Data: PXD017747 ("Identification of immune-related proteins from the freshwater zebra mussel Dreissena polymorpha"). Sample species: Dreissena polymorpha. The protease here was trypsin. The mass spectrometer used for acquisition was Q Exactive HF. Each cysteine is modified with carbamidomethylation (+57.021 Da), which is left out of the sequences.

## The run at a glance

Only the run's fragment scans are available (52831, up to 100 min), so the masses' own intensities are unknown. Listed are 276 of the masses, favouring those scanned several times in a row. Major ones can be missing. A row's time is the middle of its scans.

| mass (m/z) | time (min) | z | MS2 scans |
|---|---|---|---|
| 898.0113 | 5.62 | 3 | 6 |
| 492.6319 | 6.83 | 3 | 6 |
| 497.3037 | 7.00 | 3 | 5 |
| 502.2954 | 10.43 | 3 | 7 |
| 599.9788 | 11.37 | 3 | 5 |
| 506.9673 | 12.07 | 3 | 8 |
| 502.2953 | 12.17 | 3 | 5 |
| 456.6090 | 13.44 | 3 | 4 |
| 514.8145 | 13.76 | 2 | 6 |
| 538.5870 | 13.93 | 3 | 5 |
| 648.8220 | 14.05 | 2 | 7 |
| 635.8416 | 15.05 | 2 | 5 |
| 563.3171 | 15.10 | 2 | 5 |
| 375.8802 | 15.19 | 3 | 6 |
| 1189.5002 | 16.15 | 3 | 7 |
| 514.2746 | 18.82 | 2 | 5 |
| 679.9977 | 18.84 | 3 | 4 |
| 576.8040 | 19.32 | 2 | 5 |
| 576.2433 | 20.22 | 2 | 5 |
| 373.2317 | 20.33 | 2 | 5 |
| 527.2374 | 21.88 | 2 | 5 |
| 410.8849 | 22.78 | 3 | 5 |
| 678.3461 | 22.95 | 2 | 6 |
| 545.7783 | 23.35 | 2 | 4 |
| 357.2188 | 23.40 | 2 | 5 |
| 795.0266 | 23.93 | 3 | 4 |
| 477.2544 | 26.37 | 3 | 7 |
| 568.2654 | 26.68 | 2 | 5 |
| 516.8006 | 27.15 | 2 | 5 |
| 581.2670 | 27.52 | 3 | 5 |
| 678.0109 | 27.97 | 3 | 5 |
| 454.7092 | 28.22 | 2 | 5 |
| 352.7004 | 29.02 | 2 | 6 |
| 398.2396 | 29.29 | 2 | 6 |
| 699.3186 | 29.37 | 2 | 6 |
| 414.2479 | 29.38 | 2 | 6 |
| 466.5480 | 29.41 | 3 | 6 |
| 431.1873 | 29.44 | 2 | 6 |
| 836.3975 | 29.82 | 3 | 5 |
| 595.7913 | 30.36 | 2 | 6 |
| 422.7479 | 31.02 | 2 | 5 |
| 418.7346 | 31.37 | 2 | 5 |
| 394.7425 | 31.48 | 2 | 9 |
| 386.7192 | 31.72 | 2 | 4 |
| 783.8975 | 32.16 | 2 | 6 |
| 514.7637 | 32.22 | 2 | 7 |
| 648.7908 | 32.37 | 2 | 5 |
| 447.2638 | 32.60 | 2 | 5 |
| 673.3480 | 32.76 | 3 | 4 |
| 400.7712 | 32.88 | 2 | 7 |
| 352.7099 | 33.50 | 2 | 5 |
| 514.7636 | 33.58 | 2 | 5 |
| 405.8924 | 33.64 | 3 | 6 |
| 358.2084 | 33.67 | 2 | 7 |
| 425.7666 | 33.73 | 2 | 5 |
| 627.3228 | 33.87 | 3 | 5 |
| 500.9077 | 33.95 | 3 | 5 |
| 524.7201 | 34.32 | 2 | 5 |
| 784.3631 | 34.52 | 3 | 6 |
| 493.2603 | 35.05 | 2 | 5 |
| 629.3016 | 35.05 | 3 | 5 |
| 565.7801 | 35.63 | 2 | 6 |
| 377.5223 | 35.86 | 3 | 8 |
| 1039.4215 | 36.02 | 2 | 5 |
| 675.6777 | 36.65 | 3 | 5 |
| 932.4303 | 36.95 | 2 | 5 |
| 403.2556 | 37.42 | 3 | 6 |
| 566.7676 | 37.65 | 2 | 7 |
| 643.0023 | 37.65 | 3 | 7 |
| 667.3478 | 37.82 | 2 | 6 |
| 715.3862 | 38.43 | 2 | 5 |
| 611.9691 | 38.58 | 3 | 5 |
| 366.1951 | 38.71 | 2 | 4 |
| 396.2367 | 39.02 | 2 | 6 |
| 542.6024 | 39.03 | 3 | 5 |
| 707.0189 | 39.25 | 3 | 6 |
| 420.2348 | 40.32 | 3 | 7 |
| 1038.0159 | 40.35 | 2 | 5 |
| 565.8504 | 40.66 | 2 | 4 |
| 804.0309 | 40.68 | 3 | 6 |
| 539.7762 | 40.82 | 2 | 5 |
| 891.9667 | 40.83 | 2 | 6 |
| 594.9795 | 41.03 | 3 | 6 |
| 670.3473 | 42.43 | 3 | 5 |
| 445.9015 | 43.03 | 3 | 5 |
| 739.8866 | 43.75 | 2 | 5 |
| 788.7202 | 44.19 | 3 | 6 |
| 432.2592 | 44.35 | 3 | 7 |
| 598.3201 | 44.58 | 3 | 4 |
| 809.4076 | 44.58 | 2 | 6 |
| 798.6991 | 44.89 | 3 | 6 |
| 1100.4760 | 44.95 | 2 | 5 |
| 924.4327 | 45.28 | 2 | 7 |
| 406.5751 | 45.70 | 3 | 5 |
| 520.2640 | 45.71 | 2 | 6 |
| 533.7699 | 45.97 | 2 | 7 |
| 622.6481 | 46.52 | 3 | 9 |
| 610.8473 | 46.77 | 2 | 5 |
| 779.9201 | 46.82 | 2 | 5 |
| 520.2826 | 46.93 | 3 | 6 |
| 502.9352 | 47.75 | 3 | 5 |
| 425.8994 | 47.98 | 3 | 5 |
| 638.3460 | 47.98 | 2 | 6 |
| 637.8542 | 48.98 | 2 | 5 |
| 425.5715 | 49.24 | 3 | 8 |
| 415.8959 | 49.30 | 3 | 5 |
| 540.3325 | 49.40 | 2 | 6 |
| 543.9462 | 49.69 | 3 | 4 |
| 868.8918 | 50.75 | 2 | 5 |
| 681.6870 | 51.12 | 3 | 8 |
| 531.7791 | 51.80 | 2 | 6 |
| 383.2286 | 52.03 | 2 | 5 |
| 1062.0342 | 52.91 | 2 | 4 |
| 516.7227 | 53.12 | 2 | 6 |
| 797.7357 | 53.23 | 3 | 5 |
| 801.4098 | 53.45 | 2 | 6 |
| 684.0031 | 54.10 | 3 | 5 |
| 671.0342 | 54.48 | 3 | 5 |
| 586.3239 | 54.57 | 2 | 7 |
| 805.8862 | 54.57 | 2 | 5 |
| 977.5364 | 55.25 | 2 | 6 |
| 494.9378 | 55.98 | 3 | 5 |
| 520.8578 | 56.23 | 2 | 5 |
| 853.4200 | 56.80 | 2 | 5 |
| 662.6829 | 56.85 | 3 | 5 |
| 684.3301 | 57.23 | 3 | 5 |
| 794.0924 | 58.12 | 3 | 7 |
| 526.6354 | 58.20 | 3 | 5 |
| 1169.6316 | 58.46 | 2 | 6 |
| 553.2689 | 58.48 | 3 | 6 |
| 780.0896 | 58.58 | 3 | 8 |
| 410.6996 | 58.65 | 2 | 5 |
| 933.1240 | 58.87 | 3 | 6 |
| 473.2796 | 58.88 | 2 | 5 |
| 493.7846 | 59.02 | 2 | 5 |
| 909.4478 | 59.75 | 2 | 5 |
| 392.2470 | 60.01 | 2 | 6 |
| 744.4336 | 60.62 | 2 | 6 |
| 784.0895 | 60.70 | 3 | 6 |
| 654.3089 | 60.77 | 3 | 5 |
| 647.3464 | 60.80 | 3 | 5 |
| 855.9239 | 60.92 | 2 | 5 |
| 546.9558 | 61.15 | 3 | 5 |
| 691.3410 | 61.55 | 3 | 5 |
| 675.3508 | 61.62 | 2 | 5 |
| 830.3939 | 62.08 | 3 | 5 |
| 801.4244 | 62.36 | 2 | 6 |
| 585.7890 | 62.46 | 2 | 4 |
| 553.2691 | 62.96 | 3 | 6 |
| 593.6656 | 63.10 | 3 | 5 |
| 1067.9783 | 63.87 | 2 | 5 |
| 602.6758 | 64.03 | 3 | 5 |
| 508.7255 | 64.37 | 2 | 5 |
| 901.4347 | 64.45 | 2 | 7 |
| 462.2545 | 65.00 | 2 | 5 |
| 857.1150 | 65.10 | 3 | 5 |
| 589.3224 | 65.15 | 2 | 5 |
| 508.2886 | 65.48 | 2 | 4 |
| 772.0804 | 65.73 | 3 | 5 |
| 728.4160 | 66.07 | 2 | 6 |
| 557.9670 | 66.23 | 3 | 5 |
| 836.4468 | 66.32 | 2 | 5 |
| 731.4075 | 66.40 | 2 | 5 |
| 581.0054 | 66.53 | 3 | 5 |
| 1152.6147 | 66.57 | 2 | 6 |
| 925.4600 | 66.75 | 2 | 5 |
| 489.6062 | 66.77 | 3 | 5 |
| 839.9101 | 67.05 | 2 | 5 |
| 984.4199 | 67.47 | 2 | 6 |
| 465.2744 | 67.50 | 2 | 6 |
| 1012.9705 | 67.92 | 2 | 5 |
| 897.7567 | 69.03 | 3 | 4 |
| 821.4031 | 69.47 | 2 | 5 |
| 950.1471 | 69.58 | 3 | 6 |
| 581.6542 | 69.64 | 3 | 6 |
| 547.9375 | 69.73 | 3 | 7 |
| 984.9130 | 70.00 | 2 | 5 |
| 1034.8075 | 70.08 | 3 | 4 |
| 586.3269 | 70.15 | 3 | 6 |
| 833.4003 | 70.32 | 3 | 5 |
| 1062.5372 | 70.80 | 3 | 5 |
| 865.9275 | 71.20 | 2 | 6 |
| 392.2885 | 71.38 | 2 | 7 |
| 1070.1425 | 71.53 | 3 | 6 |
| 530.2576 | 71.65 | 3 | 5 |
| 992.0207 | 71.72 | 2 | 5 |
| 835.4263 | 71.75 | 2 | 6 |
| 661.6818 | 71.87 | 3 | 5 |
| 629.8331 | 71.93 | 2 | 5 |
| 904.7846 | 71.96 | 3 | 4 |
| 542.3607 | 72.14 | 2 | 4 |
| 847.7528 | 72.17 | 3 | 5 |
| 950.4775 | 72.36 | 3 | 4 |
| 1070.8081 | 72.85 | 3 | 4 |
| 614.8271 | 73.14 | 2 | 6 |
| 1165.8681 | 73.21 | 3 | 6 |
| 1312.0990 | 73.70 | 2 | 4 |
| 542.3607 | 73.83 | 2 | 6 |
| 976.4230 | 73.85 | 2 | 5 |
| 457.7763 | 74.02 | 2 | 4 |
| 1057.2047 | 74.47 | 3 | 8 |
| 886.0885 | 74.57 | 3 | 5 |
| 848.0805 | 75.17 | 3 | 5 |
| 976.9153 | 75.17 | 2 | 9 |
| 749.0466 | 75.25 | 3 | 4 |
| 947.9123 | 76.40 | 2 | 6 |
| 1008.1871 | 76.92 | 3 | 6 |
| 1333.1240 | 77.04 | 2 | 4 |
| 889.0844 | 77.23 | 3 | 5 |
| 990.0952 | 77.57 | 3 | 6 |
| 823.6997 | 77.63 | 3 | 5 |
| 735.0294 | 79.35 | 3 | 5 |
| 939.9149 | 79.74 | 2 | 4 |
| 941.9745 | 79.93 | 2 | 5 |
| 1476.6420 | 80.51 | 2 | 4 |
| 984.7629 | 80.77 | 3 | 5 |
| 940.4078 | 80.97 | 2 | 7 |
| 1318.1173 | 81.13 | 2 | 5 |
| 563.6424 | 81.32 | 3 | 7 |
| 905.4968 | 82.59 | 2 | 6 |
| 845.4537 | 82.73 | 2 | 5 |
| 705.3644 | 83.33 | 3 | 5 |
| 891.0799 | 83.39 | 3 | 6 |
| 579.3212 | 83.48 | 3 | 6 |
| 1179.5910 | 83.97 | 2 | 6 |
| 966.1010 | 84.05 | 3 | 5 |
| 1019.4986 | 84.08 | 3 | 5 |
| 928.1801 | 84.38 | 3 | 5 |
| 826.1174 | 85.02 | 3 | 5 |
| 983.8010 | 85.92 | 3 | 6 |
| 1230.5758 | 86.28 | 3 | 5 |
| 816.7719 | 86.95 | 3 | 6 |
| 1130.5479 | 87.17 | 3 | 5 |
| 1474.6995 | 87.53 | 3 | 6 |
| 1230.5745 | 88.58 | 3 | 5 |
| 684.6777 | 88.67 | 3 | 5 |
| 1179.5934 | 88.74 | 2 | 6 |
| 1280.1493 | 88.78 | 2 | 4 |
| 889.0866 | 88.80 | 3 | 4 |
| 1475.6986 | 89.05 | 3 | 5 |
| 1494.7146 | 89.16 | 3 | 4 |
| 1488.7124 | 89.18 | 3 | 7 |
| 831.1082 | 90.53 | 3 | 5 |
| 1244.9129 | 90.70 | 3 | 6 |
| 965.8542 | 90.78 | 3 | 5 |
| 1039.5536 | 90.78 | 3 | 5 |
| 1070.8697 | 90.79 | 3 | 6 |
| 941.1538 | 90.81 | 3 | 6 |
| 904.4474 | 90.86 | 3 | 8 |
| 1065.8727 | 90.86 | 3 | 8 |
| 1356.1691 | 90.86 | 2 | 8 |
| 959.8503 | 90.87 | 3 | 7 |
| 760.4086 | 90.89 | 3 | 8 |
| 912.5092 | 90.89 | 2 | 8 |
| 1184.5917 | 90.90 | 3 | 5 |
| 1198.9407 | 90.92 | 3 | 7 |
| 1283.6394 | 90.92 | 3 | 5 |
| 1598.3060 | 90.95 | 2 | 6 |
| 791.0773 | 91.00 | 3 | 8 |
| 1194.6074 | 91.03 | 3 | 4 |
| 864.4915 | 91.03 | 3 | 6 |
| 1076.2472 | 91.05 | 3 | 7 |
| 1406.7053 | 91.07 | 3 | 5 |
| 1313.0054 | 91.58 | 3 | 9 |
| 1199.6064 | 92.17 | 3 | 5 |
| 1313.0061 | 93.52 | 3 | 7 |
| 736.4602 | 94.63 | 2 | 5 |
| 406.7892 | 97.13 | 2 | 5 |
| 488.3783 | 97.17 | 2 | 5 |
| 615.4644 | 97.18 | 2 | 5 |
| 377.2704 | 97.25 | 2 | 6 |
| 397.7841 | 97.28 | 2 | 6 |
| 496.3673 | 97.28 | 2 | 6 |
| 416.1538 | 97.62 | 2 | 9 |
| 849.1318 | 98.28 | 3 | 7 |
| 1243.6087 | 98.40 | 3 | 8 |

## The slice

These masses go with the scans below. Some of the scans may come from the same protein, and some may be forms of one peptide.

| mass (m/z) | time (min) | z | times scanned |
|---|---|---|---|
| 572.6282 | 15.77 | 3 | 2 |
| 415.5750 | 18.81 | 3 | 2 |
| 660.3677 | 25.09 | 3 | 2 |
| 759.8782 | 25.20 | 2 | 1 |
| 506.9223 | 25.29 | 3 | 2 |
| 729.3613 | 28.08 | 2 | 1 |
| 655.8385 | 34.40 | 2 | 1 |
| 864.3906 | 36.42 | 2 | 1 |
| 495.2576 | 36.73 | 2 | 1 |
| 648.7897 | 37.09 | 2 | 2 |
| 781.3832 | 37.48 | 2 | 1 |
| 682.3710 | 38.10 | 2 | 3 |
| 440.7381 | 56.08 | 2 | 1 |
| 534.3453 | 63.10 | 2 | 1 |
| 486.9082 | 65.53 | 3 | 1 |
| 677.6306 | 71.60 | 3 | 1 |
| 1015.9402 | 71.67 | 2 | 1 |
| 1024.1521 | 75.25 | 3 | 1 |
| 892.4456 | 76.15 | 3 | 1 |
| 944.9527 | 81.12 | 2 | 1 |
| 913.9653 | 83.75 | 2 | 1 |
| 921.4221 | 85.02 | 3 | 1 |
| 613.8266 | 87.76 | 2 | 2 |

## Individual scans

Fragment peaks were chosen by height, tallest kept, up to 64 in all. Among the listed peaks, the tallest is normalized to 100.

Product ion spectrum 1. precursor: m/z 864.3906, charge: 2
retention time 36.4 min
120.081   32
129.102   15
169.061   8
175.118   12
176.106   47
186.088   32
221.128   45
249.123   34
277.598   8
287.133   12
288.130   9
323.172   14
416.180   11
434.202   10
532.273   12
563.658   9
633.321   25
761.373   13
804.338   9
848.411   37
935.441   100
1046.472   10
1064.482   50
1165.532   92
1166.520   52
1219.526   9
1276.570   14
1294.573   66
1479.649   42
Call: FTGQETESSQTRDEL (fair, 75%); or none of these (speculative, 25%)
Ions assigned: Imm-F 120.081, internal GQ 186.088, a2 221.128, b2 249.123, internal TGQ 287.133, b3-H2O 288.130, b4 434.202, y4 532.273, y5 633.321, y6 761.373, y7 848.411, y8 935.441, y9-H2O 1046.472, y9 1064.482, y10 1165.532, y11-H2O 1276.570, y11 1294.573, y13 1479.649

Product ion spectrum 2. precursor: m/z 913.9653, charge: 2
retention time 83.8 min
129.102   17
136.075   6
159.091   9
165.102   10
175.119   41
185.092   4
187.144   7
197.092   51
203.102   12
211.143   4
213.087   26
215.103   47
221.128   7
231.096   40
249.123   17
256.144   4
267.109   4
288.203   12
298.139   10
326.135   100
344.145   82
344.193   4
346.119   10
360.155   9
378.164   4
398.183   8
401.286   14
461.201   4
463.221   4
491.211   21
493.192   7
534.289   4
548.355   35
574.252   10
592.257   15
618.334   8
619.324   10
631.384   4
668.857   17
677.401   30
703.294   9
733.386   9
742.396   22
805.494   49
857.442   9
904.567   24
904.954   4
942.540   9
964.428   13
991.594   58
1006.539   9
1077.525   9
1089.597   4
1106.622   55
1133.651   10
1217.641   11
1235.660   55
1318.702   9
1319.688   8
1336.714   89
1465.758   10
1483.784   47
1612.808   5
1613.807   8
Call: [Acetyl]-ATEFTEDSVKEFLLR (firm, 99%)
Ions assigned: y1 175.119, b2-H2O 197.092, internal TE-CO 203.102, internal TE-H2O 213.087, b2 215.103, internal FT-CO 221.128, internal TE 231.096, internal FT 249.123, y2 288.203, b3-H2O 326.135, b3 344.145, internal TEF-H2O 360.155, internal TEF 378.164, y3 401.286, a4 463.221, b4 491.211, internal FTED 493.192, y4 548.355, b5-H2O 574.252, b5 592.257, y10 2+ 618.334, y11 2+ 668.857, y5 677.401, b6-H2O 703.294, y12-H2O 2+ 733.386, y12 2+ 742.396, y6 805.494, y14 2+ 857.442, y7 904.567, precursor-H2O 2+ 904.954, y8 991.594, y9-NH3 1089.597, y9 1106.622, y10-H2O 1217.641, y10 1235.660, y11-H2O 1318.702, y11-NH3 1319.688, y11 1336.714, y12-H2O 1465.758, y12 1483.784, y13 1612.808, y13 13C 1613.807

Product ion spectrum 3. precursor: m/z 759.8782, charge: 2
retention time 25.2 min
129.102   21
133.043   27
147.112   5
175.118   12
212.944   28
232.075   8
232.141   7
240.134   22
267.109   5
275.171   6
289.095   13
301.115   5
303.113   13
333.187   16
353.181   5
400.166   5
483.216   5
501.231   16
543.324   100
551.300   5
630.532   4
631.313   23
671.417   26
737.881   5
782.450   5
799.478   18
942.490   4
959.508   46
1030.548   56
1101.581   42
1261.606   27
Call: GSLCAACQKPITGR (firm, 99%)
Ions assigned: Imm-C(cam) 133.043, y1 175.118, internal CA 232.075, y2 232.141, b3-H2O 240.134, internal CQ 289.095, internal CAA 303.113, y3 333.187, b4-H2O 400.166, y5 543.324, y10 2+ 551.300, y11 2+ 631.313, y6 671.417, y7-NH3 782.450, y7 799.478, y8-NH3 942.490, y8 959.508, y9 1030.548, y10 1101.581, y11 1261.606

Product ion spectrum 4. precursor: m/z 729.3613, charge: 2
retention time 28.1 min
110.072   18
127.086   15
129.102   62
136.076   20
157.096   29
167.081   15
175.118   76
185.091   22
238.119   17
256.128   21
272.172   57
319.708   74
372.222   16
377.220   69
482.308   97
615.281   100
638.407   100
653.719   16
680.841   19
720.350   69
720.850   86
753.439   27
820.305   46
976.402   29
Call: PSANGYDDRPLPR (firm, 99%)
Ions assigned: Imm-Y 136.076, a2 157.096, b2-H2O 167.081, y1 175.118, b2 185.091, b3-H2O 238.119, b3 256.128, y2 272.172, y6 2+ 377.220, y4 482.308, y5 638.407, y12 2+ 680.841, precursor-H2O 2+ 720.350, precursor-NH3 2+ 720.850, y6 753.439, b8 820.305, b9 976.402

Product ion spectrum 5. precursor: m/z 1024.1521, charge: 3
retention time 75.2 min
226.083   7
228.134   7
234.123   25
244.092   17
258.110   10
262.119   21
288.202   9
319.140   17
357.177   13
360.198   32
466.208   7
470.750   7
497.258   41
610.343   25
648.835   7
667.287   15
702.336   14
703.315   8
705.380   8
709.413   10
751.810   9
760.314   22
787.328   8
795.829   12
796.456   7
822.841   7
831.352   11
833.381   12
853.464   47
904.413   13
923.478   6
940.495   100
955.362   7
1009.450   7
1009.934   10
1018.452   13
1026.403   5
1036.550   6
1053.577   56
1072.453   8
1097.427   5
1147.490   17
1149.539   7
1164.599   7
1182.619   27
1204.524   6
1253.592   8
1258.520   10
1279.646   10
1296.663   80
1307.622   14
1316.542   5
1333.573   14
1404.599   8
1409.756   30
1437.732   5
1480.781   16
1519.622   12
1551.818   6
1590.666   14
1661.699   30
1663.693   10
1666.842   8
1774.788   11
Call: NFGFVHMANEGEADAAINELSGSVIHGQR (firm, 99%)
Ions assigned: internal NE-H2O 226.083, internal IN 228.134, a2 234.123, internal NE 244.092, internal GEA 258.110, b2 262.119, b3 319.140, internal INE 357.177, y3 360.198, b4 466.208, y9 2+ 470.750, y4 497.258, y5 610.343, y12 2+ 648.835, b12 2+ 667.287, b6 702.336, y13 2+ 705.380, y6 709.413, b14-NH3 2+ 751.810, b14 2+ 760.314, b15-NH3 2+ 787.328, b15 2+ 795.829, b16-NH3 2+ 822.841, b16 2+ 831.352, b7 833.381, y8 853.464, b8 904.413, y9-NH3 923.478, y9 940.495, b19 2+ 1009.450, b9 1018.452, y10-NH3 1036.550, y10 1053.577, b10 1147.490, y11-H2O 1164.599, y11 1182.619, b11 1204.524, y24 2+ 1253.592, y12-NH3 1279.646, y12 1296.663, b12-NH3 1316.542, b12 1333.573, b13 1404.599, y13 1409.756, y14 1480.781, b14 1519.622, y15 1551.818, b15 1590.666, b16 1661.699, y16 1666.842, b17 1774.788

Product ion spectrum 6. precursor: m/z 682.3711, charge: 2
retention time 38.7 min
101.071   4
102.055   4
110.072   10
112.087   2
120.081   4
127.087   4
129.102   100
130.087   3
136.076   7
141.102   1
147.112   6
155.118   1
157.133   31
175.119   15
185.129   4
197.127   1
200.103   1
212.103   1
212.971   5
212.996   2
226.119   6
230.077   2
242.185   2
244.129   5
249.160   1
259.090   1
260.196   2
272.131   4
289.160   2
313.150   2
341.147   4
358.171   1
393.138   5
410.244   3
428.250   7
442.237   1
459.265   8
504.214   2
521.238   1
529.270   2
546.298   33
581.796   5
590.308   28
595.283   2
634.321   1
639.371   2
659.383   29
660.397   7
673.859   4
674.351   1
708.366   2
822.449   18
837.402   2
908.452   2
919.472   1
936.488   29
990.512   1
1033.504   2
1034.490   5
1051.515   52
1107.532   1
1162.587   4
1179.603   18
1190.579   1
Call: AIKDNYISGLNR (firm, 99%)
Ions assigned: Imm-R-NH3 112.087, Imm-Y 136.076, a2 157.133, y1 175.119, b2 185.129, internal DN 230.077, internal IK 242.185, internal KD 244.129, y2 289.160, internal KDN 358.171, internal DNY 393.138, b4 428.250, y4-NH3 442.237, y4 459.265, internal KDNY 521.238, y5-NH3 529.270, y5 546.298, y10-NH3 2+ 581.796, y10 2+ 590.308, y6 659.383, precursor-NH3 2+ 673.859, y7 822.449, y8 936.488, y9-H2O 1033.504, y9-NH3 1034.490, y9 1051.515, y10-NH3 1162.587, y10 1179.603

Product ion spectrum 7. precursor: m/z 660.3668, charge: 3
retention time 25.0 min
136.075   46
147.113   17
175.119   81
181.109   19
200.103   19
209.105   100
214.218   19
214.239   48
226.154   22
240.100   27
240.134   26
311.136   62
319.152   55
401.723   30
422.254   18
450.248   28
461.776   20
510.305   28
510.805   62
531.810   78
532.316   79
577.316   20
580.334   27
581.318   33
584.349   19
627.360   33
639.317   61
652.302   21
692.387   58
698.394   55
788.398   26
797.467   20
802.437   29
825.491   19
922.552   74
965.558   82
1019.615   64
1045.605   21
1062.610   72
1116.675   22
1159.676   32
Call: HAQIGGKQPPPAVAPK[Carbamyl]PSR (good, 85%); or none of these (speculative, 15%)
Ions assigned: y1 175.119, a2 181.109, internal AQ 200.103, b2 209.105, b3-H2O 319.152, b8-H2O 2+ 401.723, a4 422.254, b4 450.248, y10 2+ 531.810, y10 2+ 13C 532.316, y11 2+ 580.334, y5 627.360, b7 692.387, y6 698.394, y7 797.467, b8-H2O 802.437, y9 965.558, y10 1062.610

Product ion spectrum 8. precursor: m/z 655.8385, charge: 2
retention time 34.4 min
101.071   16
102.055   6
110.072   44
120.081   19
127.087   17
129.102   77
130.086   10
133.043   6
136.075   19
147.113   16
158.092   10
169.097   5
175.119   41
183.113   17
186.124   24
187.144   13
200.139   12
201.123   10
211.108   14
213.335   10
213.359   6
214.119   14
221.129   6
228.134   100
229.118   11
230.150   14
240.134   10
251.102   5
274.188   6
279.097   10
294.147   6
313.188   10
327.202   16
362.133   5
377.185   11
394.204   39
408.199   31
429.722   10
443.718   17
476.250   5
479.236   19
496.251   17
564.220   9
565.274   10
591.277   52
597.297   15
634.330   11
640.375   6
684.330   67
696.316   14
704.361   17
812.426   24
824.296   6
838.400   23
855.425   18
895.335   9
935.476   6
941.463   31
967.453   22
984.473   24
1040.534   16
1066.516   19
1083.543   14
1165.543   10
Call: INVEK[Carbamyl]STGTYR (good, 90%)
Ions assigned: Imm-E 102.055, Imm-Y 136.075, y1-NH3 158.092, y1 175.119, a2 200.139, b2-NH3 211.108, b2 228.134, b3 327.202, y4 496.251, y5 597.297, y6 684.330, y7-NH3 838.400, y7 855.425, y8-NH3 967.453, y8 984.473, y9-NH3 1066.516, y9 1083.543

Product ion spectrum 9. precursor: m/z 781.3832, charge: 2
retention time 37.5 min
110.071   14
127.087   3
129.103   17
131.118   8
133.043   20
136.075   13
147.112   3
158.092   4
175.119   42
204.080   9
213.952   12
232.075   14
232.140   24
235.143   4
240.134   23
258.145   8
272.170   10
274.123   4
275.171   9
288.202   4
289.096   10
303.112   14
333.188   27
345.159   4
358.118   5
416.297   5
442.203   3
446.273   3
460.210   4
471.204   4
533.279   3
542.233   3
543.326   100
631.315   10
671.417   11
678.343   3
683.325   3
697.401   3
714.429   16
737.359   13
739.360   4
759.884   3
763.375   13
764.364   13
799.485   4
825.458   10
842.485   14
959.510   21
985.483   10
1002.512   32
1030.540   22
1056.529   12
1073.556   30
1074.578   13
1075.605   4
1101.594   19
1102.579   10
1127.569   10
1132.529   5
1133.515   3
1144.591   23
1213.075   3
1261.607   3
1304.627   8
Compared with scan 3, the neutral mass is about 43.01 Da heavier. The peaks in common include that scan's y1, y2, y3 and y5. Shifted by that mass: scan 3's y6 to 714.429, y7 to 842.485, y8 to 1002.512, y9 to 1073.556, y10 to 1144.591.
Call: GSLCAACQK[Carbamyl]PITGR (good, 90%)
Ions assigned: Imm-C(cam) 133.043, y1-NH3 158.092, y1 175.119, internal CA-CO 204.080, internal CA 232.075, y2 232.140, b3-H2O 240.134, b3 258.145, internal LC 274.123, internal CQ 289.096, internal CAA 303.112, y3 333.188, internal LCA 345.159, y4 446.273, b5-H2O 471.204, b6-H2O 542.233, y5 543.326, y6-NH3 697.401, y6 714.429, y7-NH3 825.458, y7 842.485, y8-NH3 985.483, y8 1002.512, y9-NH3 1056.529, y9 1073.556, y10-NH3 1127.569, y10 1144.591, y11 1304.627

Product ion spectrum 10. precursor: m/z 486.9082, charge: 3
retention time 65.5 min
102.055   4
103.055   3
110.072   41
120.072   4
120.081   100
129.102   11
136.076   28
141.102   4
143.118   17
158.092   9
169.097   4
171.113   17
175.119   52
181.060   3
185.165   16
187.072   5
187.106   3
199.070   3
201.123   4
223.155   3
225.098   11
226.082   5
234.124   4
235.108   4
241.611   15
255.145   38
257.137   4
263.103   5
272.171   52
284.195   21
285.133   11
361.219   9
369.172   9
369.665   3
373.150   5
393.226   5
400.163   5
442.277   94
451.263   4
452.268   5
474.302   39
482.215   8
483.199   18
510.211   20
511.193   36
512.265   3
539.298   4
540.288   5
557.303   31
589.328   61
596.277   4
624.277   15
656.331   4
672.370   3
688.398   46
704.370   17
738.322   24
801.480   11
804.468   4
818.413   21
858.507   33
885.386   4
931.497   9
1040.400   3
Call: QDFHLNFDGLPR (firm, 99%)
Ions assigned: Imm-H 110.072, Imm-F 120.081, internal GL-CO 143.118, y1-NH3 158.092, internal GL 171.113, y1 175.119, b2-H2O 226.082, internal DF-CO 235.108, y2-NH3 255.145, internal FH-CO 257.137, internal DF 263.103, y2 272.171, internal FH 285.133, b6-H2O 2+ 369.172, b6-NH3 2+ 369.665, b3-H2O 373.150, internal DFH 400.163, y4 442.277, b4-H2O 510.211, b4-NH3 511.193, y5-H2O 539.298, y5 557.303, b5-NH3 624.277, y6 704.370, b6-NH3 738.322, y7 818.413, b7-NH3 885.386, y8 931.497

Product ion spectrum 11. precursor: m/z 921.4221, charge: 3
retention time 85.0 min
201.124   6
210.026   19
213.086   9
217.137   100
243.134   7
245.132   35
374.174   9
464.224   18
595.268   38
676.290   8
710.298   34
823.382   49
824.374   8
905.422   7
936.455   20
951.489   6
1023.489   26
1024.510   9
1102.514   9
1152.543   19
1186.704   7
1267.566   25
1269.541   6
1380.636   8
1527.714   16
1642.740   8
Call: MIEADPDYGKDFLDESIIDMMASR (good, 90%)
Ions assigned: internal SI 201.124, internal DP 213.086, a2 217.137, internal IE 243.134, b2 245.132, b3 374.174, y4 464.224, y5 595.268, internal PDYGKD 676.290, y6 710.298, y7 823.382, y16-H2O 2+ 905.422, y8 936.455, y9 1023.489, y10 1152.543, y11 1267.566, y12 1380.636, y13 1527.714, y14 1642.740

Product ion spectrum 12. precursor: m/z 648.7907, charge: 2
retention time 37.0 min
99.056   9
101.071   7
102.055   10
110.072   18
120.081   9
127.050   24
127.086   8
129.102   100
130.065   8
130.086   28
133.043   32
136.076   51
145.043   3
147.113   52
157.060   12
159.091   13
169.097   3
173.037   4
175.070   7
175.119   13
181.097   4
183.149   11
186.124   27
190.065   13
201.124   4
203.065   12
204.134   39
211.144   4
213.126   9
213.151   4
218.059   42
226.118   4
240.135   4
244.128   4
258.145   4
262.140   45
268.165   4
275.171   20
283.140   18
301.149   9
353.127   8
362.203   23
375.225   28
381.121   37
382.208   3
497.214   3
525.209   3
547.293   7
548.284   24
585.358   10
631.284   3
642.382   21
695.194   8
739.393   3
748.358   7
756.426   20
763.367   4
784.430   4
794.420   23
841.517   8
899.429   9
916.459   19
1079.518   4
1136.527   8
Call: CGYCNGPIIDK (firm, 99%)
Ions assigned: y1-H2O 129.102, y1-NH3 130.086, a1 133.043, Imm-Y 136.076, y1 147.113, internal PI-CO 183.149, a2 190.065, internal PI 211.144, b2 218.059, y2-H2O 244.128, y2 262.140, internal GPI 268.165, a3 353.127, y3 375.225, b3 381.121, internal NGPI 382.208, y5 585.358, y6 642.382, b6-NH3 695.194, y7-NH3 739.393, y7 756.426, y8-NH3 899.429, y8 916.459, y9 1079.518, y10 1136.527

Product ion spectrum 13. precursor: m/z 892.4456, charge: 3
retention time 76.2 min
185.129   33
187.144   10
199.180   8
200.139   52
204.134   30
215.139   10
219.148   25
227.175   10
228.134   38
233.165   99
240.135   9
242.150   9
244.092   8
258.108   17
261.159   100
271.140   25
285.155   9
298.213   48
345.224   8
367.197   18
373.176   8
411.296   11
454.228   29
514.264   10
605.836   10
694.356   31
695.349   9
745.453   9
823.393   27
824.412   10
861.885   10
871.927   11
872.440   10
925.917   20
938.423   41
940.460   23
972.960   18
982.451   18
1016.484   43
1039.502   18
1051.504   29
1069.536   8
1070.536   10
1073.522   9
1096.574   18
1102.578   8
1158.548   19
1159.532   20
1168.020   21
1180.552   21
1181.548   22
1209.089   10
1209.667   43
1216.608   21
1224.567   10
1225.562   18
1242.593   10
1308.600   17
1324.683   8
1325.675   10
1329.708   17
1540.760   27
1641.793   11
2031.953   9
Call: IFVGNLSSDTTSEDIRPLFESYGK (firm, 99%)
Ions assigned: y2 204.134, a2 233.165, b2 261.159, internal VGN 271.140, internal GNL 285.155, y3 367.197, y4 454.228, b5-NH3 514.264, y15 2+ 871.927, y17 2+ 972.960, y18 2+ 1016.484, y9 1096.574, y21 2+ 1158.548, y10 1209.667, y11 1324.683, y11 13C 1325.675, y13 1540.760, y14 1641.793, y18 2031.953

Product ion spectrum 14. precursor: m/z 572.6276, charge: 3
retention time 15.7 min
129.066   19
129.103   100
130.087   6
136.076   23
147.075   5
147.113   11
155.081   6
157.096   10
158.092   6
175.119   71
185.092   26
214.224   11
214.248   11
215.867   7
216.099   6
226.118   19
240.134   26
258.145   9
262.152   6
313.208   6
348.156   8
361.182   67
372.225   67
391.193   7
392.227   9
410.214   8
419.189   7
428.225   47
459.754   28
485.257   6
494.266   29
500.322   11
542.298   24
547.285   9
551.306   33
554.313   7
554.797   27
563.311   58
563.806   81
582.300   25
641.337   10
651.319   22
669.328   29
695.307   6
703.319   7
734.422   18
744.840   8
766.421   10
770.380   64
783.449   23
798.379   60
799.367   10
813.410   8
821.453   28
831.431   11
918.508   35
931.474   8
Call: RSPSPGSEPSYAKPQK (firm, 99%)
Ions assigned: y1-H2O 129.103, y1-NH3 130.087, Imm-Y 136.076, y1 147.113, y2-NH3 258.145, internal PSY 348.156, y3 372.225, b4-H2O 410.214, b4 428.225, y8 2+ 459.754, y4 500.322, internal PSYAK 547.285, b6 582.300, a7 641.337, b7-H2O 651.319, b7 669.328, y6 734.422, a8 770.380, b8 798.379, y7 821.453, y8 918.508

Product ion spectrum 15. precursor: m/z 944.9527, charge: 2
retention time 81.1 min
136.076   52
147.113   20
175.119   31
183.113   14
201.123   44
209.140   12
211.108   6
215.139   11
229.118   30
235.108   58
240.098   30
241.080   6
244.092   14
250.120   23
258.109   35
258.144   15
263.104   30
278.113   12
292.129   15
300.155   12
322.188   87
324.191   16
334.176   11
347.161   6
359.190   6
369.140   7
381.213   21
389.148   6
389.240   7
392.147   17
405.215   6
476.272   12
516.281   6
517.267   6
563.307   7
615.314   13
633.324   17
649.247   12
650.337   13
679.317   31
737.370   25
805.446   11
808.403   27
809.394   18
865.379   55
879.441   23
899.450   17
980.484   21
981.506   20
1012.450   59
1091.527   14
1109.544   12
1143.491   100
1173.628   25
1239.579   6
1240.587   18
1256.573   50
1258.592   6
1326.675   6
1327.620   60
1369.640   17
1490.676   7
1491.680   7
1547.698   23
Call: EVLGYAIMFGEGGQDFR (firm, 99%)
Ions assigned: Imm-Y 136.076, y1 175.119, a2 201.123, b2-H2O 211.108, b2 229.118, internal YA 235.108, internal QD 244.092, internal DF 263.104, internal GYA 292.129, y2 322.188, b3-H2O 324.191, internal LGY 334.176, b4-H2O 381.213, internal LGYA 405.215, b6-H2O 615.314, b6 633.324, y6 679.317, y8 865.379, y9 1012.450, y10 1143.491, y11 1256.573, y12 1327.620, y13 1490.676, y13 13C 1491.680, y14 1547.698

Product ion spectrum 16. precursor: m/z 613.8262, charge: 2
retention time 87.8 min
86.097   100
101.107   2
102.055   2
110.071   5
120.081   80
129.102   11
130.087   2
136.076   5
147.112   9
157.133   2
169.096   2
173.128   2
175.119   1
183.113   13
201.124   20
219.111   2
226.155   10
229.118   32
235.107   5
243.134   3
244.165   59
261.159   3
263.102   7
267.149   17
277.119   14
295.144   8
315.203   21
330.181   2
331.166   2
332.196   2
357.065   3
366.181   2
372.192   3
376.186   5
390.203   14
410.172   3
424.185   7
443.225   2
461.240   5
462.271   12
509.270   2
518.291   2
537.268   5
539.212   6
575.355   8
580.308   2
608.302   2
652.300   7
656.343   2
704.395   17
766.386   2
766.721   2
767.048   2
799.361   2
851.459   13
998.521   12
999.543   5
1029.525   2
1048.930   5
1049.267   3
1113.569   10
Call: IDFFELFAPK (firm, 99%)
Ions assigned: Imm-L/I 86.097, Imm-K 101.107, Imm-E 102.055, Imm-F 120.081, y1-H2O 129.102, y1-NH3 130.087, y1 147.112, internal AP 169.096, a2 201.124, internal FA 219.111, y2-H2O 226.155, b2 229.118, internal DF-CO 235.107, internal EL 243.134, y2 244.165, internal LF 261.159, internal DF 263.102, internal FF-CO 267.149, internal FE 277.119, internal FF 295.144, y3 315.203, internal LFA 332.196, internal FEL-H2O 372.192, b3 376.186, internal FEL 390.203, internal DFF 410.172, internal FFE 424.185, internal ELFA 461.240, y4 462.271, internal FFEL 537.268, internal DFFE 539.212, y5 575.355, b5 652.300, y6 704.395, y7 851.459, y9 1113.569

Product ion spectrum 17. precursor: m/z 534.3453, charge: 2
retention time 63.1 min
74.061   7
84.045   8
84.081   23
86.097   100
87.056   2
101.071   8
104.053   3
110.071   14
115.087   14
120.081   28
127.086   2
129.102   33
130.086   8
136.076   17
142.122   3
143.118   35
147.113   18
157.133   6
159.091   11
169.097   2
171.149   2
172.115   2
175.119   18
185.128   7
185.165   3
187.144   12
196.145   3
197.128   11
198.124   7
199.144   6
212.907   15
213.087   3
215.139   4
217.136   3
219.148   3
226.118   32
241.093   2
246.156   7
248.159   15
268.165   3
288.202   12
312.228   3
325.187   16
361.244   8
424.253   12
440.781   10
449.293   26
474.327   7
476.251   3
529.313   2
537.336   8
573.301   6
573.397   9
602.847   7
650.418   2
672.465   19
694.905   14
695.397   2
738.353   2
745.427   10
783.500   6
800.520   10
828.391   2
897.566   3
Call: GIPQVVLLTK (firm, 99%)
Ions assigned: Imm-T 74.061, Imm-Q-NH3 84.045, Imm-K-NH3 84.081, Imm-L/I 86.097, Imm-Q 101.071, y1-H2O 129.102, y1-NH3 130.086, a2 143.118, y1 147.113, y2 248.159, b3 268.165, internal VVL 312.228, internal PQV 325.187, y3 361.244, internal PQVV 424.253, y8-NH3 2+ 440.781, y8 2+ 449.293, y4 474.327, internal PQVVL 537.336, y5 573.397, internal PQVVLL 650.418, y6 672.465, y7-NH3 783.500, y7 800.520, y8 897.566

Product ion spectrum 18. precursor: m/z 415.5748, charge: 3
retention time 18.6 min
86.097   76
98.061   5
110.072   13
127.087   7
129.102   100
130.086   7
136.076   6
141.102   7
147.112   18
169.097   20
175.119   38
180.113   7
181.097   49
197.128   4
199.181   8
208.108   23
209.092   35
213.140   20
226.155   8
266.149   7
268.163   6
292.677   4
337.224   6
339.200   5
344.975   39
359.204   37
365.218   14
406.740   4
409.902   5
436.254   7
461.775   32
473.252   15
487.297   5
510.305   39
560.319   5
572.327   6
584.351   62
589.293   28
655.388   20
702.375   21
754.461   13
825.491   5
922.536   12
Call: QPPPAVAPKPSR (firm, 99%)
Ions assigned: internal PA-CO 141.102, internal PA 169.097, y1 175.119, b2-H2O 208.108, b2-NH3 209.092, internal PK 226.155, internal PPA 266.149, internal PAV 268.163, y5 2+ 292.677, internal PAVA 339.200, y3 359.204, internal PPAV 365.218, precursor-NH3 3+ 409.902, internal PPAVA 436.254, y9 2+ 461.775, b5-H2O 473.252, y4 487.297, y10 2+ 510.305, b6-H2O 572.327, y5 584.351, y6 655.388, y7 754.461, y8 825.491, y9 922.536

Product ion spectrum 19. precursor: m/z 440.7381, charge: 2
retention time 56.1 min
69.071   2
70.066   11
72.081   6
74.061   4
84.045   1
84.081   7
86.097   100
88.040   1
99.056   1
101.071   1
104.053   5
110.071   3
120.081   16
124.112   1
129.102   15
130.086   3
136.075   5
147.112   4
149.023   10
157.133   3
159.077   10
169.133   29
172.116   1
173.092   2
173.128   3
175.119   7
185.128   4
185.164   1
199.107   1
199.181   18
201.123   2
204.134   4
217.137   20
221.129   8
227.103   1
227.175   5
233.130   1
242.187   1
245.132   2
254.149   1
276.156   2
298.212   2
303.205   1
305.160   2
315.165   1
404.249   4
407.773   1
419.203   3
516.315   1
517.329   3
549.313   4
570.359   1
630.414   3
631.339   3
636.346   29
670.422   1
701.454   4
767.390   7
Call: IMSLNFR (good, 95%)
Ions assigned: Imm-L/I 86.097, Imm-M 104.053, Imm-F 120.081, internal SL-CO 173.128, y1 175.119, internal SL 201.123, a2 217.137, b2 245.132, y2-NH3 305.160, internal SLN 315.165, y3-NH3 419.203, y4 549.313, y5 636.346, y6 767.390

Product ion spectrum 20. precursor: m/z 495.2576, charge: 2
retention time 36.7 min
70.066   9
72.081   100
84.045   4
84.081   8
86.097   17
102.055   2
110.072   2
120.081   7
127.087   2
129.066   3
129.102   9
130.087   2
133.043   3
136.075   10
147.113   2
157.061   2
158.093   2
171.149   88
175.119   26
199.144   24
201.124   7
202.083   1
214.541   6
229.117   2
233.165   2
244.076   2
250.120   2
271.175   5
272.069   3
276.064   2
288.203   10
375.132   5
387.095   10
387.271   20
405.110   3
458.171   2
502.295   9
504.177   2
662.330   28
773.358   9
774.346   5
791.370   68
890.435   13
Call: VVECDVLR (firm, 99%)
Ions assigned: Imm-V 72.081, Imm-E-H2O 84.045, Imm-L/I 86.097, Imm-E 102.055, Imm-C(cam) 133.043, y1-NH3 158.093, a2 171.149, y1 175.119, b2 199.144, internal VE-CO 201.124, internal VE 229.117, y2-NH3 271.175, internal CD 276.064, y2 288.203, internal CDV 375.132, internal ECD-H2O 387.095, y3 387.271, internal ECD 405.110, y4 502.295, internal VECD 504.177, y5 662.330, y6-H2O 773.358, y6-NH3 774.346, y6 791.370, y7 890.435

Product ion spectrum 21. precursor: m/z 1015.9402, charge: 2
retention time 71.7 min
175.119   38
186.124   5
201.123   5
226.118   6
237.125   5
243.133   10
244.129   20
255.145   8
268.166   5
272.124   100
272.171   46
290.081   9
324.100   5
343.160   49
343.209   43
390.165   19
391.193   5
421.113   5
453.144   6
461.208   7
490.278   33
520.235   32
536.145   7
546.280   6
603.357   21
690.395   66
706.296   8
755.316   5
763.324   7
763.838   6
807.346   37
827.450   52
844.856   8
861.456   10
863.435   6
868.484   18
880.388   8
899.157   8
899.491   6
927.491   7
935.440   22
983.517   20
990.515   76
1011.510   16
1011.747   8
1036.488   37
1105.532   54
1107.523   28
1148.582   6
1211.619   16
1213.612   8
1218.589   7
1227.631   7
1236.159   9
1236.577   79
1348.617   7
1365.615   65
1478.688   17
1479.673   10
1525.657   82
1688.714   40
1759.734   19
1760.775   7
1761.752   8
Call: DGVAYCEMDYHSLFAPR (firm, 99%)
Ions assigned: y1 175.119, internal SL 201.123, a3 244.129, y2-NH3 255.145, b3 272.124, y2 272.171, internal CE 290.081, internal YC 324.100, b4 343.160, y3 343.209, internal YCE 453.144, y4 490.278, internal CEMD 536.145, y5 603.357, y6 690.395, y12 2+ 763.324, y7 827.450, b14 2+ 844.856, y14 2+ 880.388, y8 990.515, y9 1105.532, y10-H2O 1218.589, y10 1236.577, y11-NH3 1348.617, y11 1365.615, y12 1525.657, y13 1688.714, b15 1759.734

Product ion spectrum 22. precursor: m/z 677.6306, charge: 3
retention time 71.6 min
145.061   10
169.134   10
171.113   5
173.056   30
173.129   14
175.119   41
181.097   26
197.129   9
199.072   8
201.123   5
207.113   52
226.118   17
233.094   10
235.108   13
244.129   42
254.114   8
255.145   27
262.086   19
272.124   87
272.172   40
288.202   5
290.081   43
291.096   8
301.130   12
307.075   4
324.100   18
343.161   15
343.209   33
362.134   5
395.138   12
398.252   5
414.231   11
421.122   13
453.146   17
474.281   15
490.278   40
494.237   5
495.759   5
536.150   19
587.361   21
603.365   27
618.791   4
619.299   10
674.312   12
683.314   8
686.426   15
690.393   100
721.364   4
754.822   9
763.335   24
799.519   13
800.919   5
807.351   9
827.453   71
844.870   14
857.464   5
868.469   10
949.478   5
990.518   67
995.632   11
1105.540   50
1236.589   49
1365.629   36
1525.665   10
The same neutral mass as scan 21, at another charge and at about the same time. Recurring here: that scan's y6, y7, y8, y9, y10, y11, y12 and y12 2+.
Call: DGVAYCEMDYHSLFAPR (firm, 99%)
Ions assigned: a2 145.061, internal VA 171.113, b2 173.056, internal SL-CO 173.129, y1 175.119, internal SL 201.123, internal AY-CO 207.113, internal AY 235.108, a3 244.129, b3-H2O 254.114, y2-NH3 255.145, internal CE-CO 262.086, b3 272.124, y2 272.172, internal CE 290.081, internal YH 301.130, internal YC 324.100, b4 343.161, y3 343.209, internal AYC 395.138, y7 2+ 414.231, internal CEM 421.122, internal YCE 453.146, y4 490.278, y8 2+ 495.759, internal CEMD 536.150, y5 603.365, y10 2+ 618.791, y11-H2O 2+ 674.312, y11 2+ 683.314, y6 690.393, y12-NH3 2+ 754.822, y12 2+ 763.335, y7 827.453, y13 2+ 844.870, y8 990.518, y9 1105.540, y10 1236.589, y11 1365.629, y12 1525.665

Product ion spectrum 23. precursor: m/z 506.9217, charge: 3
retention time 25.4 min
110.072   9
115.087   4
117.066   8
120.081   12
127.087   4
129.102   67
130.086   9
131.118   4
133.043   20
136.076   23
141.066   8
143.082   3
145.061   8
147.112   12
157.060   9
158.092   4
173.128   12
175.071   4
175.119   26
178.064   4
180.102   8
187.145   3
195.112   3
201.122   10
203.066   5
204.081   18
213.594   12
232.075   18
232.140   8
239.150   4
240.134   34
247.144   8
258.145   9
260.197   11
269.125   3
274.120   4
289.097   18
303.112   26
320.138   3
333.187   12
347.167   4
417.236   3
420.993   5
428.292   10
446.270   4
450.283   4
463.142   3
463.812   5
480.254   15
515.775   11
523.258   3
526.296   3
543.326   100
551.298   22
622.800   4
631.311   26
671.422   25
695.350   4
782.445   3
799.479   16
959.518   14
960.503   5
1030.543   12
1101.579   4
Same neutral mass as scan 3, at another charge and at about the same time. Shared peaks include that scan's y5, y6, y7, y8, y9, y10, y10 2+ and y11 2+.
Call: GSLCAACQKPITGR (firm, 99%)
Ions assigned: internal AA-CO 115.087, a2 117.066, Imm-C(cam) 133.043, internal AA 143.082, b2 145.061, y1-NH3 158.092, internal SL-CO 173.128, y1 175.119, internal SL 201.122, internal CA-CO 204.081, internal CA 232.075, y2 232.140, b3-H2O 240.134, b3 258.145, internal LC 274.120, internal CQ 289.097, internal CAA 303.112, y3 333.187, y4 446.270, internal CAAC 463.142, y8 2+ 480.254, y9 2+ 515.775, y5-NH3 526.296, y5 543.326, y10 2+ 551.298, y11-NH3 2+ 622.800, y11 2+ 631.311, y6 671.422, y7-NH3 782.445, y7 799.479, y8 959.518, y9 1030.543, y10 1101.579

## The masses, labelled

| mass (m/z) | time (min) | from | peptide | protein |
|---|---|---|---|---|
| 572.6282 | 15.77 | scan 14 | RSPSPGSEPSYAKPQK | LIM zinc-binding domain-containing protein (A0A9D4MW54) |
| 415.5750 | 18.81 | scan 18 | QPPPAVAPKPSR | LIM zinc-binding domain-containing protein (A0A9D4MW54) |
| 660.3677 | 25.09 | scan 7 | HAQIGGKQPPPAVAPK[Carbamyl]PSR | LIM zinc-binding domain-containing protein (A0A9D4MW54) |
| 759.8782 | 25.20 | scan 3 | GSLCAACQKPITGR | LIM zinc-binding domain-containing protein (A0A9D4MW54) |
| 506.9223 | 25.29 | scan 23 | GSLCAACQKPITGR | LIM zinc-binding domain-containing protein (A0A9D4MW54) |
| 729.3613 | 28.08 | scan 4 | PSANGYDDRPLPR | RRM domain-containing protein (A0A9D4LIW2) |
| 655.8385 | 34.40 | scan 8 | INVEK[Carbamyl]STGTYR | RRM domain-containing protein (A0A9D4LIW2) |
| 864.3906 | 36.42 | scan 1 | FTGQETESSQTRDEL (uncertain) | - |
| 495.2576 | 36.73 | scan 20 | VVECDVLR | RRM domain-containing protein (A0A9D4LIW2) |
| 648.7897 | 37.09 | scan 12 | CGYCNGPIIDK | LIM zinc-binding domain-containing protein (A0A9D4MW54) |
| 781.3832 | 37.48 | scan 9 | GSLCAACQK[Carbamyl]PITGR | LIM zinc-binding domain-containing protein (A0A9D4MW54) |
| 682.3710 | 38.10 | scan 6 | AIKDNYISGLNR | LIM zinc-binding domain-containing protein (A0A9D4MW54) |
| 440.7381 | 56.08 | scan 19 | IMSLNFR | Ras GTPase-activating protein-binding protein 2 (A0A9D4LUI1) |
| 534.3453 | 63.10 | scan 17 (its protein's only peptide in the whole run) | GIPQVVLLTK | TLDc domain-containing protein (A0A9D4GXP0) (rests on one peptide) |
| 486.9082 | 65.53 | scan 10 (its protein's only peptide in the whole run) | QDFHLNFDGLPR | Mitochondrial fission factor (A0A9D3Z1H8) (rests on one peptide) |
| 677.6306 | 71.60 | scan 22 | DGVAYCEMDYHSLFAPR | LIM zinc-binding domain-containing protein (A0A9D4MW54) |
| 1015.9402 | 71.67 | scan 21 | DGVAYCEMDYHSLFAPR | LIM zinc-binding domain-containing protein (A0A9D4MW54) |
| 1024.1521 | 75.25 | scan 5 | NFGFVHMANEGEADAAINELSGSVIHGQR | RRM domain-containing protein (A0A9D4LIW2) |
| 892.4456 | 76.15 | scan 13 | IFVGNLSSDTTSEDIRPLFESYGK | RRM domain-containing protein (A0A9D4LIW2) |
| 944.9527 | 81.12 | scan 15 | EVLGYAIMFGEGGQDFR | Uncharacterized protein (A0A9D4R380) |
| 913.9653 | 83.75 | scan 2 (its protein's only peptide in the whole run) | [Acetyl]-ATEFTEDSVKEFLLR | SOWAHA-C winged helix-turn-helix domain-containing protein (A0A9D4DWR0) (rests on one peptide) |
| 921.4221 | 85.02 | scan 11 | MIEADPDYGKDFLDESIIDMMASR | Uncharacterized protein (A0A9D4R380) |
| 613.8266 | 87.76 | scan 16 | IDFFELFAPK | LIM zinc-binding domain-containing protein (A0A9D4MW54) |

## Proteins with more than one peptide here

- Scans 3, 6, 7, 9, 12, 14, 16, 18, 21, 22 and 23: 8 peptides of LIM zinc-binding domain-containing protein (DPMN_008445, A0A9D4MW54). These scans cover residues 229-247, 338-353, 452-479, 518-527, 534-545 and 584-597 of its 643 residues.
- Scans 4, 5, 8, 13 and 20: 5 peptides of RRM domain-containing protein (DPMN_101506, A0A9D4LIW2). These scans cover residues 5-76 and 237-249 of its 337 residues.
- Scans 11 and 15: 2 peptides of Uncharacterized protein (DPMN_095934, A0A9D4R380). These scans cover residues 160-176 and 220-243 of its 320 residues.